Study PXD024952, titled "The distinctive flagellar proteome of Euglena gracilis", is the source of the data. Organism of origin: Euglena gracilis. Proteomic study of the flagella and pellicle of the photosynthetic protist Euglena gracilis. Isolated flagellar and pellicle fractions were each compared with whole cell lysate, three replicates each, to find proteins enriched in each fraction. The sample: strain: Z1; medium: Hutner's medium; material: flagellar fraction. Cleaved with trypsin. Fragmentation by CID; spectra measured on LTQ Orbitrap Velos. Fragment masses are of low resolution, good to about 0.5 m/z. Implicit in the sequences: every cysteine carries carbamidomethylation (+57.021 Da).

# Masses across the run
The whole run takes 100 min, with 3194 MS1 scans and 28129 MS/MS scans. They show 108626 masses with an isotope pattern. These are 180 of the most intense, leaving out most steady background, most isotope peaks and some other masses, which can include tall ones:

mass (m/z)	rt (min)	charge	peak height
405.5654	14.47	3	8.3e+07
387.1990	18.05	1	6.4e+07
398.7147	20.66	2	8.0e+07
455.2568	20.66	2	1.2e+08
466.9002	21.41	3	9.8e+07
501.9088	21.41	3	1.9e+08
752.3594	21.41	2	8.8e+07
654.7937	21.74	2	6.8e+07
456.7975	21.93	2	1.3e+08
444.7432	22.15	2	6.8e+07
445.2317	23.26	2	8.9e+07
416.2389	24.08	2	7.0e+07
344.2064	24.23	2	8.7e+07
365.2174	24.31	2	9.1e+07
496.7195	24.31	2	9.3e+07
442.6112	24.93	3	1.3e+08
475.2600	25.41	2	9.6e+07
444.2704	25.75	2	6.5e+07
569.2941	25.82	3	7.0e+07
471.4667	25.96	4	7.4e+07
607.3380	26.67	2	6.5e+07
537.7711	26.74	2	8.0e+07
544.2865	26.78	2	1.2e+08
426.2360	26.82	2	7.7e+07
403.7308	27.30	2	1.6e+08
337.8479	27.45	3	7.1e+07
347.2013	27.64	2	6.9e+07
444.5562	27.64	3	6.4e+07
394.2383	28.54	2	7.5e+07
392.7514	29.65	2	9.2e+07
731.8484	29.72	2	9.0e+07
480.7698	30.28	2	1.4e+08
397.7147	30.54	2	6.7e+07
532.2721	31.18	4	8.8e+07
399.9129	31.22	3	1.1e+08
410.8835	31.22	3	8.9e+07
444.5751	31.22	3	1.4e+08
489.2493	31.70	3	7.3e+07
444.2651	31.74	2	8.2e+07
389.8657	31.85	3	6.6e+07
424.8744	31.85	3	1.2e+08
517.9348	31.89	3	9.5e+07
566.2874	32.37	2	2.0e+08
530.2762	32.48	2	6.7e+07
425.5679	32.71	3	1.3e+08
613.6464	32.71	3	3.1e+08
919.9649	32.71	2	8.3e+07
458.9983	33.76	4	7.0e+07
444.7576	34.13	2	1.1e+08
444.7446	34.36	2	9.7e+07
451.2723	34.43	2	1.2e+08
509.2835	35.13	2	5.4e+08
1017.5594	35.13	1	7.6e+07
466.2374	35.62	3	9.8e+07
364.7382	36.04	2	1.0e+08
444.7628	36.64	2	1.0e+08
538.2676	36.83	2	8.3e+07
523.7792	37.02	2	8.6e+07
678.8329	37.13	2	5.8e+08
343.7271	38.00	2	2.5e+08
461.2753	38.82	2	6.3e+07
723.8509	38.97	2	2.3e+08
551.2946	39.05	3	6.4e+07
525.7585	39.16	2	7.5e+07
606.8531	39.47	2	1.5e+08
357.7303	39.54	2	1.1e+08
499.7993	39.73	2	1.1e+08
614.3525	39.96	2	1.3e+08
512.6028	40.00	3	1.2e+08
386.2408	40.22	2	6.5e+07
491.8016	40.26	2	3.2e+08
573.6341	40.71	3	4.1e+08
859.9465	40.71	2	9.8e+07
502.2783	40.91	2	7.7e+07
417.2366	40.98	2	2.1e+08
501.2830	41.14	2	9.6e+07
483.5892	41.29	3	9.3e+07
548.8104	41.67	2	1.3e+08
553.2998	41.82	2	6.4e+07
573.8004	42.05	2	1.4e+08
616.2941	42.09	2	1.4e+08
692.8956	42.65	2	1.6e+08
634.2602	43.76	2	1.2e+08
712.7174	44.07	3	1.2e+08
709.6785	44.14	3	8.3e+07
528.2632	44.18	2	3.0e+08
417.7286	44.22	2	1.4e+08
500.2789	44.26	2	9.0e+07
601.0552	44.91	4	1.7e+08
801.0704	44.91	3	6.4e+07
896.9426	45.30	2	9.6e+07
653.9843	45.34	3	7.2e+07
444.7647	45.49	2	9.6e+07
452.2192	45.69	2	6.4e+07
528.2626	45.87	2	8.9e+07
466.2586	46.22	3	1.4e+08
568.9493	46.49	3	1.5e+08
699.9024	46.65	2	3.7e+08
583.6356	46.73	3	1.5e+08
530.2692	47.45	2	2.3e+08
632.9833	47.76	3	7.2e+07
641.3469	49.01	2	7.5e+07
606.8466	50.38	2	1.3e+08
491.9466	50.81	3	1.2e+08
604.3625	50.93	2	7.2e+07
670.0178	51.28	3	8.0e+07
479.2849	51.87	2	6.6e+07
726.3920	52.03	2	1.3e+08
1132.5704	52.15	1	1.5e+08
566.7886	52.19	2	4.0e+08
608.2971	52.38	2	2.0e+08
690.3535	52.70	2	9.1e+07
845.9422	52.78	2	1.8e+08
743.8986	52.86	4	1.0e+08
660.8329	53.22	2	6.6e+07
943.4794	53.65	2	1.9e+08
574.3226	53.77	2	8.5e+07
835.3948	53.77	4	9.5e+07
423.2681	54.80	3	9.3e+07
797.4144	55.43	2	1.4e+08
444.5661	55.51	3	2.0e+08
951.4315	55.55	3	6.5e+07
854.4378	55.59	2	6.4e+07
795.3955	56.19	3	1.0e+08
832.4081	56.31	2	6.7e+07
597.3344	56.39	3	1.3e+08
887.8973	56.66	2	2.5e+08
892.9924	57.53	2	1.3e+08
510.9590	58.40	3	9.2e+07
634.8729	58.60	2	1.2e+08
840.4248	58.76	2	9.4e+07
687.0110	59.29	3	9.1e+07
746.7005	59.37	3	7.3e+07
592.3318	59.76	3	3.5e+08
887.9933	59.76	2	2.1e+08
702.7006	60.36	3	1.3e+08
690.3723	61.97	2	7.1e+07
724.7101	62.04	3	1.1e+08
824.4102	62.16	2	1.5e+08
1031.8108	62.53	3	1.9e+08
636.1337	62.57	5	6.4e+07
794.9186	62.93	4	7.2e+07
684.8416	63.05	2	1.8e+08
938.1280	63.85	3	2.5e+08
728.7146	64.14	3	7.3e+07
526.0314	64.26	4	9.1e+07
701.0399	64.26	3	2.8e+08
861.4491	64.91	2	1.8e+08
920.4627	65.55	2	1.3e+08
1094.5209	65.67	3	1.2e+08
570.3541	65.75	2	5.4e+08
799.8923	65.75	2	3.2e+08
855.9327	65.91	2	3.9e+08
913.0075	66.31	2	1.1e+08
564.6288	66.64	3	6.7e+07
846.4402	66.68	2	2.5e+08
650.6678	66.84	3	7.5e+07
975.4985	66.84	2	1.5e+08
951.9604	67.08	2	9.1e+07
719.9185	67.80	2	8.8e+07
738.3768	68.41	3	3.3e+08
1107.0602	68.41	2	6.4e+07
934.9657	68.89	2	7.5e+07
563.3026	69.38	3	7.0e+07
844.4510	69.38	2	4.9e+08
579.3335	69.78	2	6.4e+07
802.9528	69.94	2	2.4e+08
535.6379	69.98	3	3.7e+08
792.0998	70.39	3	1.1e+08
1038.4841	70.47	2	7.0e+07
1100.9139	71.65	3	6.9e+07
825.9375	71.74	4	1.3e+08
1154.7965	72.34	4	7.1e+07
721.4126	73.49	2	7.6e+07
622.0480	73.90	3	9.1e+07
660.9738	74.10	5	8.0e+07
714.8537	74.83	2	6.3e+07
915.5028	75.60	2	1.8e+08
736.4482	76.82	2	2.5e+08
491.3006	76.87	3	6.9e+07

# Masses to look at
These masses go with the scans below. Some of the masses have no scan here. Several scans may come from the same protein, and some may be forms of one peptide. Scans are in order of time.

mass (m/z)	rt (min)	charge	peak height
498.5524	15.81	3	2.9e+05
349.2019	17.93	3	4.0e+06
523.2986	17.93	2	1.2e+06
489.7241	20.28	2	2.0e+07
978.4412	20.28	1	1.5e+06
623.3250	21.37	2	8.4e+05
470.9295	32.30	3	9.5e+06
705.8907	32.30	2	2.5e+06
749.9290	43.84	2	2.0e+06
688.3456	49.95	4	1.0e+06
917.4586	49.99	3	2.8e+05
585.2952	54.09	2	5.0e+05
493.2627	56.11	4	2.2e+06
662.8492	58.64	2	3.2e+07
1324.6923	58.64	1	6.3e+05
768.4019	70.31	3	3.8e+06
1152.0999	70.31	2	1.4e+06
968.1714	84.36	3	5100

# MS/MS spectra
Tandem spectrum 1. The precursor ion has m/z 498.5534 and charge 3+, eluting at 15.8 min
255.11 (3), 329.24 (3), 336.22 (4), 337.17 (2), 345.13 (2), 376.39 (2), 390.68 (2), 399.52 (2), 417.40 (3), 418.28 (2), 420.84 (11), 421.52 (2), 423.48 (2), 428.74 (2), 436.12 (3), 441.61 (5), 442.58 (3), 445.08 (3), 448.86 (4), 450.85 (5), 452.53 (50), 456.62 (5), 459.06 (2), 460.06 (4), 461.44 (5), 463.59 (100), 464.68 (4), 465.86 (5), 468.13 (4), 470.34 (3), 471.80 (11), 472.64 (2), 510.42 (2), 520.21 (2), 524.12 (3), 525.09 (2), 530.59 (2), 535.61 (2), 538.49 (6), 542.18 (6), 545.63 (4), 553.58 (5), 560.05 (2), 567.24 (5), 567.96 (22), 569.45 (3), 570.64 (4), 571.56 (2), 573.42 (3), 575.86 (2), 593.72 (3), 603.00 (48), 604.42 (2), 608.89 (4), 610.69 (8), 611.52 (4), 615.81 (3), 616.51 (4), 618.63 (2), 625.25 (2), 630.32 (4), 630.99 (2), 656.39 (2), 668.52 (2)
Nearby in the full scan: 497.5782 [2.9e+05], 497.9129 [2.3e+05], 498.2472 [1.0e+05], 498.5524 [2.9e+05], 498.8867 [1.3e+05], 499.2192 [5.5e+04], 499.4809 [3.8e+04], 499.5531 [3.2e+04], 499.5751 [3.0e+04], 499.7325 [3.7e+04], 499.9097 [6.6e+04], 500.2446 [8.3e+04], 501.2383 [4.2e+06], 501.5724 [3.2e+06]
What each peak is: nothing assigned
Best candidate: not identified

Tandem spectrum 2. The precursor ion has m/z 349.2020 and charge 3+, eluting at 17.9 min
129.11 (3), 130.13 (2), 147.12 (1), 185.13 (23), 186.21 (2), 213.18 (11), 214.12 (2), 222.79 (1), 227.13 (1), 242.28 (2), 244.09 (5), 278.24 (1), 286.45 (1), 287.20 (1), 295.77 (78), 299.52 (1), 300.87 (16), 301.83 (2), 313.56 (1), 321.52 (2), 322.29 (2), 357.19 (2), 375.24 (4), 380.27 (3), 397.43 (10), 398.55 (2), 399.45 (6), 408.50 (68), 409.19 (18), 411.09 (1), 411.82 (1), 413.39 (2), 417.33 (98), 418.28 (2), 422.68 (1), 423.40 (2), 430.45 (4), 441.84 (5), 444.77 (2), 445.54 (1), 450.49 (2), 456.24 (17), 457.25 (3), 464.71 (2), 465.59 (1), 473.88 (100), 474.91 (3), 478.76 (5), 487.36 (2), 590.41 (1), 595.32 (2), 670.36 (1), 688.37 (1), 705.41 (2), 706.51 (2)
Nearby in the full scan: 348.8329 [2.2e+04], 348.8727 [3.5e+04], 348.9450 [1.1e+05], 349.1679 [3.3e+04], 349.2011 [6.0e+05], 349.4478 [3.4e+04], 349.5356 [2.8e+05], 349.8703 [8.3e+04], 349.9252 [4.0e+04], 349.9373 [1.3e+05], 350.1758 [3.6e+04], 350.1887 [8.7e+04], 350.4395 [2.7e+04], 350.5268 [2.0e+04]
What each peak is: y3 +LDK (375.24); y5++ +SK (295.77); y6 +D (705.41); y7++ +Q (417.33); y8++ +L (473.88); b2 +VL (213.18); b4 +QD (456.24); b8++ (450.49); y1-H2O (129.11); y7-H2O++ (408.50); a2 (185.13); b4 iso1 (457.25)
Best candidate: VLQDSKLDK
Reliability: 95%

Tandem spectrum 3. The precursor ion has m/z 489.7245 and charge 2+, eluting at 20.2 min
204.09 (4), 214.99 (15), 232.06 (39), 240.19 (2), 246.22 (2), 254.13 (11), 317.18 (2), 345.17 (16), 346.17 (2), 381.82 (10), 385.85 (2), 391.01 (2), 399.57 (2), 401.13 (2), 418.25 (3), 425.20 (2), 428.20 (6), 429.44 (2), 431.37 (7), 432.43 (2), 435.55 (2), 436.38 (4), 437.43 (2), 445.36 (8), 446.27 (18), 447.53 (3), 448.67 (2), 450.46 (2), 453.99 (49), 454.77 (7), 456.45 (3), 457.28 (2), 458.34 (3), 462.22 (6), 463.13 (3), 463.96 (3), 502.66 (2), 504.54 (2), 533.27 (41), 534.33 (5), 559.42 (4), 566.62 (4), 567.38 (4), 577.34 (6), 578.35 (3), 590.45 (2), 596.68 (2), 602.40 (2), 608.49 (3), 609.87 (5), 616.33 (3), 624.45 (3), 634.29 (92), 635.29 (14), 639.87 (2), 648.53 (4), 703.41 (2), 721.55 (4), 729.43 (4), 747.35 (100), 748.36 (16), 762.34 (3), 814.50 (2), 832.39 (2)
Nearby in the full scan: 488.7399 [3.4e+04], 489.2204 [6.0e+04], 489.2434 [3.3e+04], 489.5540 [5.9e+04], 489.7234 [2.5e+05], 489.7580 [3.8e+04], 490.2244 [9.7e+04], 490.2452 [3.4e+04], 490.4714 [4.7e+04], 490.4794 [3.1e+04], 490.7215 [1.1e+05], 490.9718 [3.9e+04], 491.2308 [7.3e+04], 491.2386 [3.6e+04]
What each peak is: y4 (533.27); y5 +T (634.29); y6 +I (747.35); y7++ +C (453.99); b2 +AC (232.06); b3 +I (345.17); b4 +T (446.27); b7 +PCE (832.39); y5-H2O (616.33); y6-H2O (729.43); b4-H2O (428.20); a2 (204.09); y4 iso1 (534.33); y5 iso1 (635.29); y6 iso1 (748.36)
Best candidate: ACITPCEK
Reliability: 99%

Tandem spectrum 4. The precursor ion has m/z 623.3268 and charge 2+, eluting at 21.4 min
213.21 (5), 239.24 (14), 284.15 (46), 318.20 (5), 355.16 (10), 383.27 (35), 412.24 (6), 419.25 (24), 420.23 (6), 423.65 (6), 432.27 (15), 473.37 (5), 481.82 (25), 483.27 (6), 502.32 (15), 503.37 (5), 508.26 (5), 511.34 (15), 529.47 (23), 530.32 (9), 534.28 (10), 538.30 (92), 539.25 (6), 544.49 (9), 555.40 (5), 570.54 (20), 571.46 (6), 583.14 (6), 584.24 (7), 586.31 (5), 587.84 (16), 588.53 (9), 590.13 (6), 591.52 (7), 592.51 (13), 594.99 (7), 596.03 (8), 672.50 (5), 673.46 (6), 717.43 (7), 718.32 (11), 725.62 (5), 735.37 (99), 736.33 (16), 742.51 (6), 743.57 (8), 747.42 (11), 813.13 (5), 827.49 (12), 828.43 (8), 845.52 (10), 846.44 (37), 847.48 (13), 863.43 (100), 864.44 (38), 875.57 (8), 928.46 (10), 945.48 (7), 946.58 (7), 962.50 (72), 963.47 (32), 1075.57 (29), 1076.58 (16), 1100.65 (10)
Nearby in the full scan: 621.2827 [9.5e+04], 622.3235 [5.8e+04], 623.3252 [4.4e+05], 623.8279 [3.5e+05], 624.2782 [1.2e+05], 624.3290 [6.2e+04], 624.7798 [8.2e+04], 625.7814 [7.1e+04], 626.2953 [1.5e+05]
What each peak is: y3 +GNK (318.20); y4 +T (419.25); y5 +D (534.28); y7 +NS (735.37); y8 +Q (863.43); y8++ (432.27); y9 +V (962.50); y9++ (481.82); y10 +I (1075.57); y10++ (538.30); y11++ +V (587.84); b3 +AVI (284.15); b4 +V (383.27); b5 +Q (511.34); b8 +NSD (827.49); b9 +T (928.46); y7-H2O (717.43); y7-NH3 (718.32); y8-NH3 (846.44); y9-NH3 (945.48); y10-H2O++ (529.47); a5 (483.27); y4 iso1 (420.23); y7 iso1 (736.33); b8 iso1 (828.43); y8-NH3 iso1 (847.48); y8 iso1 (864.44); y9 iso1 (963.47); y10 iso1 (1076.58)
Best candidate: AVIVQNSDTGNK
Reliability: 99%

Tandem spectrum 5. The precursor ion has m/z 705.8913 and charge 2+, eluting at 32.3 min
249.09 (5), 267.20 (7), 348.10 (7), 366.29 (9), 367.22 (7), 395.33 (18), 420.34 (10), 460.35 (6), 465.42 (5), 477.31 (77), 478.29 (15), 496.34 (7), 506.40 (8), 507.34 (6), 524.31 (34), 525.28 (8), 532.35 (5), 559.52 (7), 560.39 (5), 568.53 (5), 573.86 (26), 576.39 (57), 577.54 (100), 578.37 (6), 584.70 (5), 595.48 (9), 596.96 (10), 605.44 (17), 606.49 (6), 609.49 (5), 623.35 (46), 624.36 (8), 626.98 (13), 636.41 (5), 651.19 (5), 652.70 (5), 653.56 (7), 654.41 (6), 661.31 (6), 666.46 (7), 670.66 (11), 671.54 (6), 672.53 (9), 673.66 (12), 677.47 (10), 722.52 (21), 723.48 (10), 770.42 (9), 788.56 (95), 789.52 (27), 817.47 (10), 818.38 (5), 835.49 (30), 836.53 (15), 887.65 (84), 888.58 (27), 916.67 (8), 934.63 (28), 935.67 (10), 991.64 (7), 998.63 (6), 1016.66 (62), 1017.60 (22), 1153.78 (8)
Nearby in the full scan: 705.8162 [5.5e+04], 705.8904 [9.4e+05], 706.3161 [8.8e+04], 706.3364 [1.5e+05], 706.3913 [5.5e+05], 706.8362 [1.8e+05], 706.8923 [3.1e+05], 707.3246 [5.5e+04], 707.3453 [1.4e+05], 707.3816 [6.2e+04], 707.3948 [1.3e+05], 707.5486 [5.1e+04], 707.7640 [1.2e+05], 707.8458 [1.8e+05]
What each peak is: y4 (420.34); y5 +G (477.31); y6 +V (576.39); y8 +VL (788.56); y9 +V (887.65); y10 +E (1016.66); y11 +H (1153.78); y11++ (577.54); y12++ +V (626.98); y13++ +S (670.66); b4 (395.33); b5 +E (524.31); b6 +V (623.35); b7 +V (722.52); b8 +L (835.49); b9 +V (934.63); b10 +G (991.64); y5-NH3 (460.35); y7-NH3 (672.53); y10-H2O (998.63); b5-H2O (506.40); b6-H2O (605.44); b8-H2O (817.47); b9-H2O (916.67); a5 (496.34); a6 (595.48); y5 iso1 (478.29); b5 iso1 (525.28); b6-H2O iso1 (606.49); b6 iso1 (624.36); b7 iso1 (723.48); y8 iso1 (789.52); b8-H2O iso1 (818.38); b8 iso1 (836.53); y9 iso1 (888.58); b9 iso1 (935.67); y10 iso1 (1017.60)
Best candidate: ASVHEVVLVGGSTR
Reliability: 99%

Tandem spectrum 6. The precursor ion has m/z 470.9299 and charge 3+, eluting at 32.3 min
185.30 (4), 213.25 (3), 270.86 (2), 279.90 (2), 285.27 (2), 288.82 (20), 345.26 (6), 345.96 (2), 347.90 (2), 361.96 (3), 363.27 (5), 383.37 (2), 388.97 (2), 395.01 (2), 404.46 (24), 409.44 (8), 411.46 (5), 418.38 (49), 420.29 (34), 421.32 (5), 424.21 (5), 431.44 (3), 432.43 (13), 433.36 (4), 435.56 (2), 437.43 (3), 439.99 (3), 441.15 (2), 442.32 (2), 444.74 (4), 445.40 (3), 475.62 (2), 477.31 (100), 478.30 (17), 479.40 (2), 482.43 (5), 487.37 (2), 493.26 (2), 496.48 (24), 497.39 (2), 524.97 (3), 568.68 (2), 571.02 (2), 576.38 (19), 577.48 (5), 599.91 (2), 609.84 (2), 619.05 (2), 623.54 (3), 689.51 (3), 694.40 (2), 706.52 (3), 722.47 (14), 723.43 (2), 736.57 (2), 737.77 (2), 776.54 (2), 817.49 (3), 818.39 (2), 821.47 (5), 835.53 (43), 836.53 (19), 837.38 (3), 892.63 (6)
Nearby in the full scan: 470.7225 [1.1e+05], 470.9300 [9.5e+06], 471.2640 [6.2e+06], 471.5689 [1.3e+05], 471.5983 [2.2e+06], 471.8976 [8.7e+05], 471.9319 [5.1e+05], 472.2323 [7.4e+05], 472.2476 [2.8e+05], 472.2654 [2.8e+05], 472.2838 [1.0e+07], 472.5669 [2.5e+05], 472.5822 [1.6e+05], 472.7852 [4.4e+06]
The same neutral mass as scan 5, in a different charge state and at about the same time. Recurring here: that scan's b7, b8, y4, y5 and y6.
What each peak is: y3 +STR (363.27); y4 +G (420.29); y5 +G (477.31); y6 +V (576.38); y6++ (288.82); y7 +L (689.51); y8++ +V (395.01); b7 (722.47); b7++ (361.96); b8 +L (835.53); b8++ (418.38); b10++ +VG (496.48); b11++ +G (524.97); b8-H2O (817.49); b8-H2O++ (409.44); y4 iso1 (421.32); y5 iso1 (478.30); b7 iso1 (723.43); b8-H2O iso1 (818.39); b8 iso1 (836.53)
Best candidate: ASVHEVVLVGGSTR
Reliability: 99%

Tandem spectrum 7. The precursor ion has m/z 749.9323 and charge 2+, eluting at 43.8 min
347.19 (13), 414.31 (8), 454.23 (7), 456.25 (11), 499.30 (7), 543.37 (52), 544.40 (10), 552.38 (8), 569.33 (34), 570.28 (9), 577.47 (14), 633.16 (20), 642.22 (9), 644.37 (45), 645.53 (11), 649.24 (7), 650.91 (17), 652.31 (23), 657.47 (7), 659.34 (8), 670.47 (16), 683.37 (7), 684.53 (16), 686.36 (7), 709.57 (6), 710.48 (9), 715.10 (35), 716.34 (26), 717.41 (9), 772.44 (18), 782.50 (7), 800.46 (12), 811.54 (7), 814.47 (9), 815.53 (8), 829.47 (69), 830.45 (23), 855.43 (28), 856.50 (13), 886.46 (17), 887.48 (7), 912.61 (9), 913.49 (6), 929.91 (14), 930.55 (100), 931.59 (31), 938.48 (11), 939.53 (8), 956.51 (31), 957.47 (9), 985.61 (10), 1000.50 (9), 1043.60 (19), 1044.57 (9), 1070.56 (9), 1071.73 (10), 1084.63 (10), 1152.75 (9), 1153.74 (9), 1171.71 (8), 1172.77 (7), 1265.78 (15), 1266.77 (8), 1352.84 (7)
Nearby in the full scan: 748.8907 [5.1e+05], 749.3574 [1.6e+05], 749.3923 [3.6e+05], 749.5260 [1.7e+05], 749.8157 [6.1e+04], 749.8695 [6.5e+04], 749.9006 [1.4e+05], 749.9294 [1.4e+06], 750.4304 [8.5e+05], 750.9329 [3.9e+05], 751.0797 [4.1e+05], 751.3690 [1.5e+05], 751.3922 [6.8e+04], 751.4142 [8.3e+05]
What each peak is: y3 +LSK (347.19); y5 +PV (543.37); y6 +T (644.37); y7 +Q (772.44); y8 +G (829.47); y9 +T (930.55); y10 +L (1043.60); y11 +Q (1171.71); y12++ +E (650.91); b4 (456.25); b5 +L (569.33); b6 +T (670.47); b8 +GQ (855.43); b9 +T (956.51); b11 +PV (1152.75); b12 +L (1265.78); b13 +S (1352.84); y8-H2O (811.54); b5-NH3 (552.38); b6-H2O (652.31); b9-H2O (938.48); y5 iso1 (544.40); b5 iso1 (570.28); y6 iso1 (645.53); y8 iso1 (830.45); b8 iso1 (856.50); y9 iso1 (931.59); b9 iso1 (957.47); y10 iso1 (1044.57); y11 iso1 (1172.77); b12 iso1 (1266.77)
Best candidate: VVEQLTGQTPVLSK
Reliability: 99%

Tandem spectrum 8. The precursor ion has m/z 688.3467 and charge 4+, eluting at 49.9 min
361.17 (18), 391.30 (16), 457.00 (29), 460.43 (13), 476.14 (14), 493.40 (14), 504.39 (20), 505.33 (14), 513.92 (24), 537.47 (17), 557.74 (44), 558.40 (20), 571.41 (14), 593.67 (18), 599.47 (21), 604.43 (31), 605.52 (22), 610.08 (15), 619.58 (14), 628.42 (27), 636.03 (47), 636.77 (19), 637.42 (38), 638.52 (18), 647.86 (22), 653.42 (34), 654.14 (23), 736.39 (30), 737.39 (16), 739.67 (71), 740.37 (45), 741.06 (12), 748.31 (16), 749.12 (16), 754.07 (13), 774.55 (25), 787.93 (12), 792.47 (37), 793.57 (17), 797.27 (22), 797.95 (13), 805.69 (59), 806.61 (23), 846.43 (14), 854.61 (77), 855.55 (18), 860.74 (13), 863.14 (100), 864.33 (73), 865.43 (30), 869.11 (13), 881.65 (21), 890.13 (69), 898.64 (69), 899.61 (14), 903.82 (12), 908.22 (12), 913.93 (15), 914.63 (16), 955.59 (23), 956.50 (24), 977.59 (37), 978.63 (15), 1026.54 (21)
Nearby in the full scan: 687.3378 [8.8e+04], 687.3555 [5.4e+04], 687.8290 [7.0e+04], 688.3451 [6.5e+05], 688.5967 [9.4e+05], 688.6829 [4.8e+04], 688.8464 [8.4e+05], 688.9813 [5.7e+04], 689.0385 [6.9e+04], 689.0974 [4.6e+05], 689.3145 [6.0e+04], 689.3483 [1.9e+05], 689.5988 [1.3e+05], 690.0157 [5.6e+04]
What each peak is: y3 +GER (361.17); y5 +FE (637.42); y6 +V (736.39); y8 +IQ (977.59); y11++ +GVH (636.03); y14++ +NQP (805.69); y15++ +D (863.14); y16++ +A (898.64); b5 (604.43); b7 +ST (792.47); b8 +Y (955.59); b9 +A (1026.54); b9++ (513.92); b10++ +D (571.41); b11++ +N (628.42); b13++ +QP (741.06); y7-H2O (846.43); y5 iso1 (638.52); y6 iso1 (737.39); b7 iso1 (793.57); y8 iso1 (978.63)
Best candidate: KSQIFSTYADNQPGVHIQVFEGER
Reliability: 99%

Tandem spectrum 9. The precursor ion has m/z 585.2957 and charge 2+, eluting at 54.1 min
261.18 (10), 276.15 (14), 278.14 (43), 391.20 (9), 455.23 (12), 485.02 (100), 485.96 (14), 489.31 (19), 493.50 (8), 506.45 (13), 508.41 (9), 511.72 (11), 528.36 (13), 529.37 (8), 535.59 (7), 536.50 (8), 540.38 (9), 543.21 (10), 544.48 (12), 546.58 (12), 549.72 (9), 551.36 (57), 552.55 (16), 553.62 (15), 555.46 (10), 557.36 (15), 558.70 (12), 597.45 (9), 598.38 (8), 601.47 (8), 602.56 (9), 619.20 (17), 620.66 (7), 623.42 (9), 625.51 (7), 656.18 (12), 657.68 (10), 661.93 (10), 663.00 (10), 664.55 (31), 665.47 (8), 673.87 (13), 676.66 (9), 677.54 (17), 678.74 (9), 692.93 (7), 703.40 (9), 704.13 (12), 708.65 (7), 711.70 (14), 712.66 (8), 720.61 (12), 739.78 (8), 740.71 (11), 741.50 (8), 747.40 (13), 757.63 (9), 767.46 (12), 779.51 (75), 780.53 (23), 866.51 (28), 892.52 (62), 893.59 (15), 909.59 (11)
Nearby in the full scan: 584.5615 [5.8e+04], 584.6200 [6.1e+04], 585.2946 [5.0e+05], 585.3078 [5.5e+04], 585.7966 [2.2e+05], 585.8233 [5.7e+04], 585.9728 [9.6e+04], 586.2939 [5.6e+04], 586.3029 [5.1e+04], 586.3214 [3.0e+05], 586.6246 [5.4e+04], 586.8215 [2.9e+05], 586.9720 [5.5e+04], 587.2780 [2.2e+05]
What each peak is: y5 (551.36); y6 +L (664.55); y7 +D (779.51); y8 +I (892.52); b2 +YN (278.14); b3 +I (391.20); b7 (747.40); b2-NH3 (261.18); b4-NH3 (489.31); y5 iso1 (552.55); y6 iso1 (665.47); y7 iso1 (780.53); y8 iso1 (893.59)
Best candidate: YNIDLGAEFK
Reliability: 99%

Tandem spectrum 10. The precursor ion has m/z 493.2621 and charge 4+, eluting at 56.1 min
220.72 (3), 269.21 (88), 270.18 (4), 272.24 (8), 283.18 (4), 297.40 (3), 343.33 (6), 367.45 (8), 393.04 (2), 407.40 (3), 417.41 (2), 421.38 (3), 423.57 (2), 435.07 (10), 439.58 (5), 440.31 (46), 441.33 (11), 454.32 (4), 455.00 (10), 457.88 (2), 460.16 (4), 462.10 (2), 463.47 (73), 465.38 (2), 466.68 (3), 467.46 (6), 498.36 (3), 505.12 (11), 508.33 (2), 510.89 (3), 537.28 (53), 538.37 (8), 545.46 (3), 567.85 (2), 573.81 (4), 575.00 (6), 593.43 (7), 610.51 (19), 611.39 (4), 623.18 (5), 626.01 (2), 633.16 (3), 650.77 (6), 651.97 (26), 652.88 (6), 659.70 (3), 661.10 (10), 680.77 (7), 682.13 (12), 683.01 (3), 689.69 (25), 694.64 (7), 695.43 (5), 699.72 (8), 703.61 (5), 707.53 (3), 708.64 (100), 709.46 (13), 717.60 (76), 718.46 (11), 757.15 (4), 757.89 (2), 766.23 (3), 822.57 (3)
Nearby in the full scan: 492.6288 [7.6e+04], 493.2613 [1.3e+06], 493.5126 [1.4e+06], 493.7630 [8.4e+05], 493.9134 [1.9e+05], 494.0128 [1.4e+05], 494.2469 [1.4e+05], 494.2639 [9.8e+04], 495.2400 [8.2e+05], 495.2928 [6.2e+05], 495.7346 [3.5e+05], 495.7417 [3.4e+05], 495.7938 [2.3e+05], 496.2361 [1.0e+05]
What each peak is: y2 +PR (272.24); y3 +A (343.33); y4 +P (440.31); y5 +P (537.28); y5++ (269.21); y7 +GI (707.53); y11++ (610.51); y13++ +GT (689.69); b5 (593.43); b13++ (717.60); b13-H2O++ (708.64); y12-H2O+++ or b12-H2O+++ (435.07); b12-H2O++ or y12-H2O++ (651.97); y12++ or b12++ (661.10); y4 iso1 (441.33); y5 iso1 (538.37)
Best candidate: DNHLLGTFDLHGIPPAPR
Reliability: 99%

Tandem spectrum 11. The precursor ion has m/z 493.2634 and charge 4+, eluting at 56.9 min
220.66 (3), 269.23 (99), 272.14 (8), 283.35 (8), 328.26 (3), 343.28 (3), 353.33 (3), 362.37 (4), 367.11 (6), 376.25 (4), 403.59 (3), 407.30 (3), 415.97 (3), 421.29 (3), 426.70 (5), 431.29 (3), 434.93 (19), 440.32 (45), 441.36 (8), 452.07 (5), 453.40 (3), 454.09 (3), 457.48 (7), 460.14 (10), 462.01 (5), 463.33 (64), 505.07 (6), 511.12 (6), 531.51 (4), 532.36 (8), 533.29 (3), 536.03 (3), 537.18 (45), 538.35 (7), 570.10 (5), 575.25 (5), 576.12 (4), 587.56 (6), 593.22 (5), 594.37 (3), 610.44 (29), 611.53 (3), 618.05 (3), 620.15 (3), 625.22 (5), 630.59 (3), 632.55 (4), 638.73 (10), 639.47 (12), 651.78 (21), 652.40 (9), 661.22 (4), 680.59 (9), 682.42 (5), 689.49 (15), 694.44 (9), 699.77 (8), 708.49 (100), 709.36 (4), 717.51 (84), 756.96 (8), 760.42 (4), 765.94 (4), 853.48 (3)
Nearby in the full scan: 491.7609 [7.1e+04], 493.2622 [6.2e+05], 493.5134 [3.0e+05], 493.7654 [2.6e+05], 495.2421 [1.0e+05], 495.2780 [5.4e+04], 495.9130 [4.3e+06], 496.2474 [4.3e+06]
The same precursor as scan 10. The peaks in common include scan 10's b13++, y2, y3, y4, y5, y5++, y11++ and y13++.
What each peak is: y2 +PR (272.14); y3 +A (343.28); y4 +P (440.32); y5 +P (537.18); y5++ (269.23); y11++ (610.44); y13++ +GT (689.49); y13+++ (460.14); b3 +DNH (367.11); b5 +LL (593.22); b13++ (717.51); y13-H2O++ (680.59); b13-H2O++ (708.49); b12-H2O++ or y12-H2O++ (651.78); y4 iso1 (441.36); y5 iso1 (538.35)
Best candidate: DNHLLGTFDLHGIPPAPR
Reliability: 99%

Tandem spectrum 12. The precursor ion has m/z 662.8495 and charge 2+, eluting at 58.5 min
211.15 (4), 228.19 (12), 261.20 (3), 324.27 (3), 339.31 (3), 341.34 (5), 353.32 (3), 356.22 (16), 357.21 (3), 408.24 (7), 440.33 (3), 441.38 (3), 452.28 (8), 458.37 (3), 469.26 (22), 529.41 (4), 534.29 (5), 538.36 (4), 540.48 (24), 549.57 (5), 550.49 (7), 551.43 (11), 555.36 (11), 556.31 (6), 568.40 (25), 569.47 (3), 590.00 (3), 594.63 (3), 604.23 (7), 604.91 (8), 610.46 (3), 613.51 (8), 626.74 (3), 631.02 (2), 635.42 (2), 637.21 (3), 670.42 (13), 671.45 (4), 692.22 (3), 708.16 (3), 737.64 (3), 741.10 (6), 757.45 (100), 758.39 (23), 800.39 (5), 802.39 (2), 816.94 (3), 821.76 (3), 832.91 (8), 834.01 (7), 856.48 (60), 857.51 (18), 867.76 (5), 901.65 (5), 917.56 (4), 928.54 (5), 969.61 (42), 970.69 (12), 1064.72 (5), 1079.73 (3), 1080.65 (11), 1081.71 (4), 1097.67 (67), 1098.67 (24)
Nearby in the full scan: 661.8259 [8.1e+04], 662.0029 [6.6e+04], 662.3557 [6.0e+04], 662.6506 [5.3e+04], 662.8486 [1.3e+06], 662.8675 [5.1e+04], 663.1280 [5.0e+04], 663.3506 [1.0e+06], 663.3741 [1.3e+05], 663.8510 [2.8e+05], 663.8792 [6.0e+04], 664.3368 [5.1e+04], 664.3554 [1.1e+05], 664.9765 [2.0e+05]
What each peak is: y3 +GGK (261.20); y4 +F (408.24); y5 +F (555.36); y6 +D (670.42); y7 +S (757.45); y8 +V (856.48); y9 +L (969.61); y10 +Q (1097.67); y11++ +Q (613.51); b2 +VQ (228.19); b3 +Q (356.22); b4 +L (469.26); b5 +V (568.40); b8 +SDF (917.56); b9 +F (1064.72); y5-NH3 (538.36); y10-NH3 (1080.65); b2-NH3 (211.15); b3-NH3 (339.31); b4-NH3 (452.28); b5-H2O (550.49); b5-NH3 (551.43); a4 (441.38); a5 or y10-H2O++ (540.48); b3 iso1 (357.21); b5 iso1 (569.47); y6 iso1 (671.45); y7 iso1 (758.39); y8 iso1 (857.51); y9 iso1 (970.69); y10-NH3 iso1 (1081.71); y10 iso1 (1098.67)
Best candidate: VQQLVSDFFGGK
Reliability: 99%

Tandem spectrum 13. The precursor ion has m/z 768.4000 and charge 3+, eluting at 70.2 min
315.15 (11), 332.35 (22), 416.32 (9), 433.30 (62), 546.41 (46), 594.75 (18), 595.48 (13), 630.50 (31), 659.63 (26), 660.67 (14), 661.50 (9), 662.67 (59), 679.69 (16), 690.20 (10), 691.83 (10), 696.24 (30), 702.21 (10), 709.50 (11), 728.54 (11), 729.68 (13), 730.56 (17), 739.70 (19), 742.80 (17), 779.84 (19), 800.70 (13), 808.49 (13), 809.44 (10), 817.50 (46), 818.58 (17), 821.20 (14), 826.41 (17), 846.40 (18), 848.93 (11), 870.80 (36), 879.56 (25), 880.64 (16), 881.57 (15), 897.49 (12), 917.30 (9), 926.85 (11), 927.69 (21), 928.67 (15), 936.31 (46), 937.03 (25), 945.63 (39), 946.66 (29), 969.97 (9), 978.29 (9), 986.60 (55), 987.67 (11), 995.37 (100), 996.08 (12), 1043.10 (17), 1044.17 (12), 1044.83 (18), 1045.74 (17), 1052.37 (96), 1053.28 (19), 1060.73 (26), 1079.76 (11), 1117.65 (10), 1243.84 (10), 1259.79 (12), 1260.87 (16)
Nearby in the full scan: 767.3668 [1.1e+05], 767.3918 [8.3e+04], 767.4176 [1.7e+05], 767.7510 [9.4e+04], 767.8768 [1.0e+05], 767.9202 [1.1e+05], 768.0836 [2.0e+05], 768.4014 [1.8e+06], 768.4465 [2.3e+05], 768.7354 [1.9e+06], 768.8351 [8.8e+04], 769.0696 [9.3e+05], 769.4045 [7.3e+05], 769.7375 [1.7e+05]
What each peak is: y3 +GQK (332.35); y4 +T (433.30); y5 +L (546.41); y6 +I (659.63); y8 +AS (817.50); y9 +Q (945.63); y10 +V (1044.83); y13 +GAA (1243.84); y15++ +AY (739.70); y20++ (995.37); y21++ +N (1052.37); b8 (826.41); b9 +A (897.49); b10 +Y (1060.73); b11 +G (1117.65); b13 +AA (1259.79); b13++ (630.50); b16++ +VQA (779.84); b19++ +SIL (936.31); b20++ +T (986.60); y4-NH3 (416.32); y7-H2O (728.54); b7-H2O (709.50); b8-H2O (808.49); b18-H2O++ (870.80); b18++ or b9-H2O (879.56); y6 iso1 (660.67); y8 iso1 (818.58)
Best candidate: SINPDEAVAYGAAVQASILTGQK
Reliability: 99%

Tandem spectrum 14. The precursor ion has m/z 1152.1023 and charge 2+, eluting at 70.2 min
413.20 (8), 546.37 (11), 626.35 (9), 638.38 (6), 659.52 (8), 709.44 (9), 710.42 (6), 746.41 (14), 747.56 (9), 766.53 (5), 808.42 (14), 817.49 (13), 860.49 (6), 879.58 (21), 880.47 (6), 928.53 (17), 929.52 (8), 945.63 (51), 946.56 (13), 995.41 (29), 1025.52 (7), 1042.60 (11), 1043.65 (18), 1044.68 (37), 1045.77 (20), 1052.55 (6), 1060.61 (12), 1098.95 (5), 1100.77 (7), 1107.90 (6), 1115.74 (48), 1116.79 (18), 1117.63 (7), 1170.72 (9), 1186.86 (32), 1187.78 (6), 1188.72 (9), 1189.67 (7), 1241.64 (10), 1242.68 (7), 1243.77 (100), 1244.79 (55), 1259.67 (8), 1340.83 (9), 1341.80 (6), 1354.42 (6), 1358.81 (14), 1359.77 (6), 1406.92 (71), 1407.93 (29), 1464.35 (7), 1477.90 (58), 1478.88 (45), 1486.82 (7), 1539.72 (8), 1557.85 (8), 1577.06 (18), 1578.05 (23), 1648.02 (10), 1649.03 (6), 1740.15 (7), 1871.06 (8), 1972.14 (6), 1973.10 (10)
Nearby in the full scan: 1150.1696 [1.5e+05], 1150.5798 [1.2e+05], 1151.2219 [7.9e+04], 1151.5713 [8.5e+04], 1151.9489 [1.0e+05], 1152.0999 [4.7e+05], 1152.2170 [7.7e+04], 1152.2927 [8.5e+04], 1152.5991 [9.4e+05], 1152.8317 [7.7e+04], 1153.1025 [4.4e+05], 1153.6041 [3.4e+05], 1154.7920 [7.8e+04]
Same neutral mass as scan 13, in a different charge state and at about the same time. Recurring here: that scan's b13, y5, y6, y8, y9, y10, y13 and y20++.
What each peak is: y5 (546.37); y6 +I (659.52); y7 +S (746.41); y8 +A (817.49); y9 +Q (945.63); y10 +V (1044.68); y11 +A (1115.74); y12 +A (1186.86); y13 +G (1243.77); y14 +Y (1406.92); y15 +A (1477.90); y16 +V (1577.06); y17 +A (1648.02); y20++ +PDE (995.41); b10 (1060.61); b11 +G (1117.63); b12 +A (1188.72); b13 +A (1259.67); b14 +V (1358.81); b15 +Q (1486.82); b16 +A (1557.85); b19 +SIL (1871.06); y9-NH3 (928.53); b6-H2O (638.38); b7-H2O (709.44); b8-H2O (808.42); b9-H2O (879.58); b10-H2O (1042.60); b10-NH3 (1043.65); b12-H2O (1170.72); b13-H2O (1241.64); b14-H2O (1340.83); b16-H2O (1539.72); y7 iso1 (747.56); y9-NH3 iso1 (929.52); y9 iso1 (946.56); y10 iso1 (1045.77); y11 iso1 (1116.79); y12 iso1 (1187.78); b12 iso1 (1189.67); y13 iso1 (1244.79); b14 iso1 (1359.77); y14 iso1 (1407.93); y15 iso1 (1478.88); y17 iso1 (1649.03)
Best candidate: SINPDEAVAYGAAVQASILTGQK
Reliability: 99%

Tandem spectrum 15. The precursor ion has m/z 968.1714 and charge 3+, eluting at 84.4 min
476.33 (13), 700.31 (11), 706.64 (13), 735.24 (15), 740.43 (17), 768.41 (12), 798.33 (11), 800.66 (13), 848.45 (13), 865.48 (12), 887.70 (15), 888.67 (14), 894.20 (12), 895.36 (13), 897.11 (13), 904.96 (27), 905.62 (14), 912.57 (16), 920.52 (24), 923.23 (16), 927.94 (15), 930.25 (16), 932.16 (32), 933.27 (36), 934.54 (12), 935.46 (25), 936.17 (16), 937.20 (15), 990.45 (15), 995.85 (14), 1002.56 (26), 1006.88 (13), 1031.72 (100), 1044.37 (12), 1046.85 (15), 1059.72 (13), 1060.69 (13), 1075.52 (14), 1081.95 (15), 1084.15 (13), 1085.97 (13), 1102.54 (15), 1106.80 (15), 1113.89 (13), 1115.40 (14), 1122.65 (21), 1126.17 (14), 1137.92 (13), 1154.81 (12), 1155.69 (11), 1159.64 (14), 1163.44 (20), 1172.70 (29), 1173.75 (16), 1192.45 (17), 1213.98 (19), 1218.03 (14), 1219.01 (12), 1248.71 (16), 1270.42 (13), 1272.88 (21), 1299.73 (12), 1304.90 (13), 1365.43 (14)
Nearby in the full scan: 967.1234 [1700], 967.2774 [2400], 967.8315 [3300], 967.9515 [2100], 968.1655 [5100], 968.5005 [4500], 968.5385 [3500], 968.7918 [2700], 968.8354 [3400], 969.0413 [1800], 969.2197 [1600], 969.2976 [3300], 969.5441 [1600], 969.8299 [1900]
What each peak is: y4 (476.33); y6 +YT (740.43); y8 +DF (1002.56); b18++ (894.20); b10-H2O (912.57); b25-H2O++ (1304.90); y15++ or b17++ (865.48); y10 or b12 (1172.70)
Best candidate: ALSSAAQTTVEIDSLIEGIDFYTSITR via the M+1 peak
Reliability: 85%

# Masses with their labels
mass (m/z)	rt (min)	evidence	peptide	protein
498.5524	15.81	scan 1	unassigned	-
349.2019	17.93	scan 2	VLQDSKLDK	Heat shock protein 70 (Q6WGI4)
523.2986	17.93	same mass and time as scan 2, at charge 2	VLQDSKLDK	Heat shock protein 70 (Q6WGI4)
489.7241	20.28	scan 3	ACITPCEK	Heat shock protein 70 (Q6WGI4)
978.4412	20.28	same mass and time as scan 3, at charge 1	ACITPCEK	Heat shock protein 70 (Q6WGI4)
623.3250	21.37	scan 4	AVIVQNSDTGNK	60S large subunit ribosomal protein eL27 (A0A7L5NY17)
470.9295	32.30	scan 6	ASVHEVVLVGGSTR	Heat shock protein 70 (Q6WGI4)
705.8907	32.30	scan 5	ASVHEVVLVGGSTR	Heat shock protein 70 (Q6WGI4)
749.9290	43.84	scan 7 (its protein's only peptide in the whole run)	VVEQLTGQTPVLSK	Large ribosomal subunit protein uL5 (A0A7L5NT20) (rests on one peptide)
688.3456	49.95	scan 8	KSQIFSTYADNQPGVHIQVFEGER	Heat shock protein 70 (Q6WGI4)
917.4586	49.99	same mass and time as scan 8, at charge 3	KSQIFSTYADNQPGVHIQVFEGER	Heat shock protein 70 (Q6WGI4)
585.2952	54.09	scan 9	YNIDLGAEFK	60S large subunit ribosomal protein eL27 (A0A7L5NY17)
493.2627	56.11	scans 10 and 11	DNHLLGTFDLHGIPPAPR	Heat shock protein 70 (Q6WGI4)
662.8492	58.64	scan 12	VQQLVSDFFGGK	Heat shock protein 70 (Q6WGI4)
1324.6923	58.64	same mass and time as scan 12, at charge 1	VQQLVSDFFGGK	Heat shock protein 70 (Q6WGI4)
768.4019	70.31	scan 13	SINPDEAVAYGAAVQASILTGQK	Heat shock protein 70 (Q6WGI4)
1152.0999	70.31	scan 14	SINPDEAVAYGAAVQASILTGQK	Heat shock protein 70 (Q6WGI4)
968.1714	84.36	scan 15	ALSSAAQTTVEIDSLIEGIDFYTSITR via the M+1 peak	Heat shock protein 70 (Q6WGI4)

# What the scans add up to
- Scans 2, 3, 5, 6, 8, 10, 11, 12, 13, 14 and 15: 8 peptides of Heat shock protein 70 (Q6WGI4, Euglena gracilis). These scans cover residues 256-282, 295-325, 329-340, 345-367, 407-430 and 435-452 of its 463 residues.
- Scans 4 and 9: 2 peptides of 60S large subunit ribosomal protein eL27 (A0A7L5NY17, Euglena gracilis). These scans cover residues 23-34 and 85-94 of its 134 residues.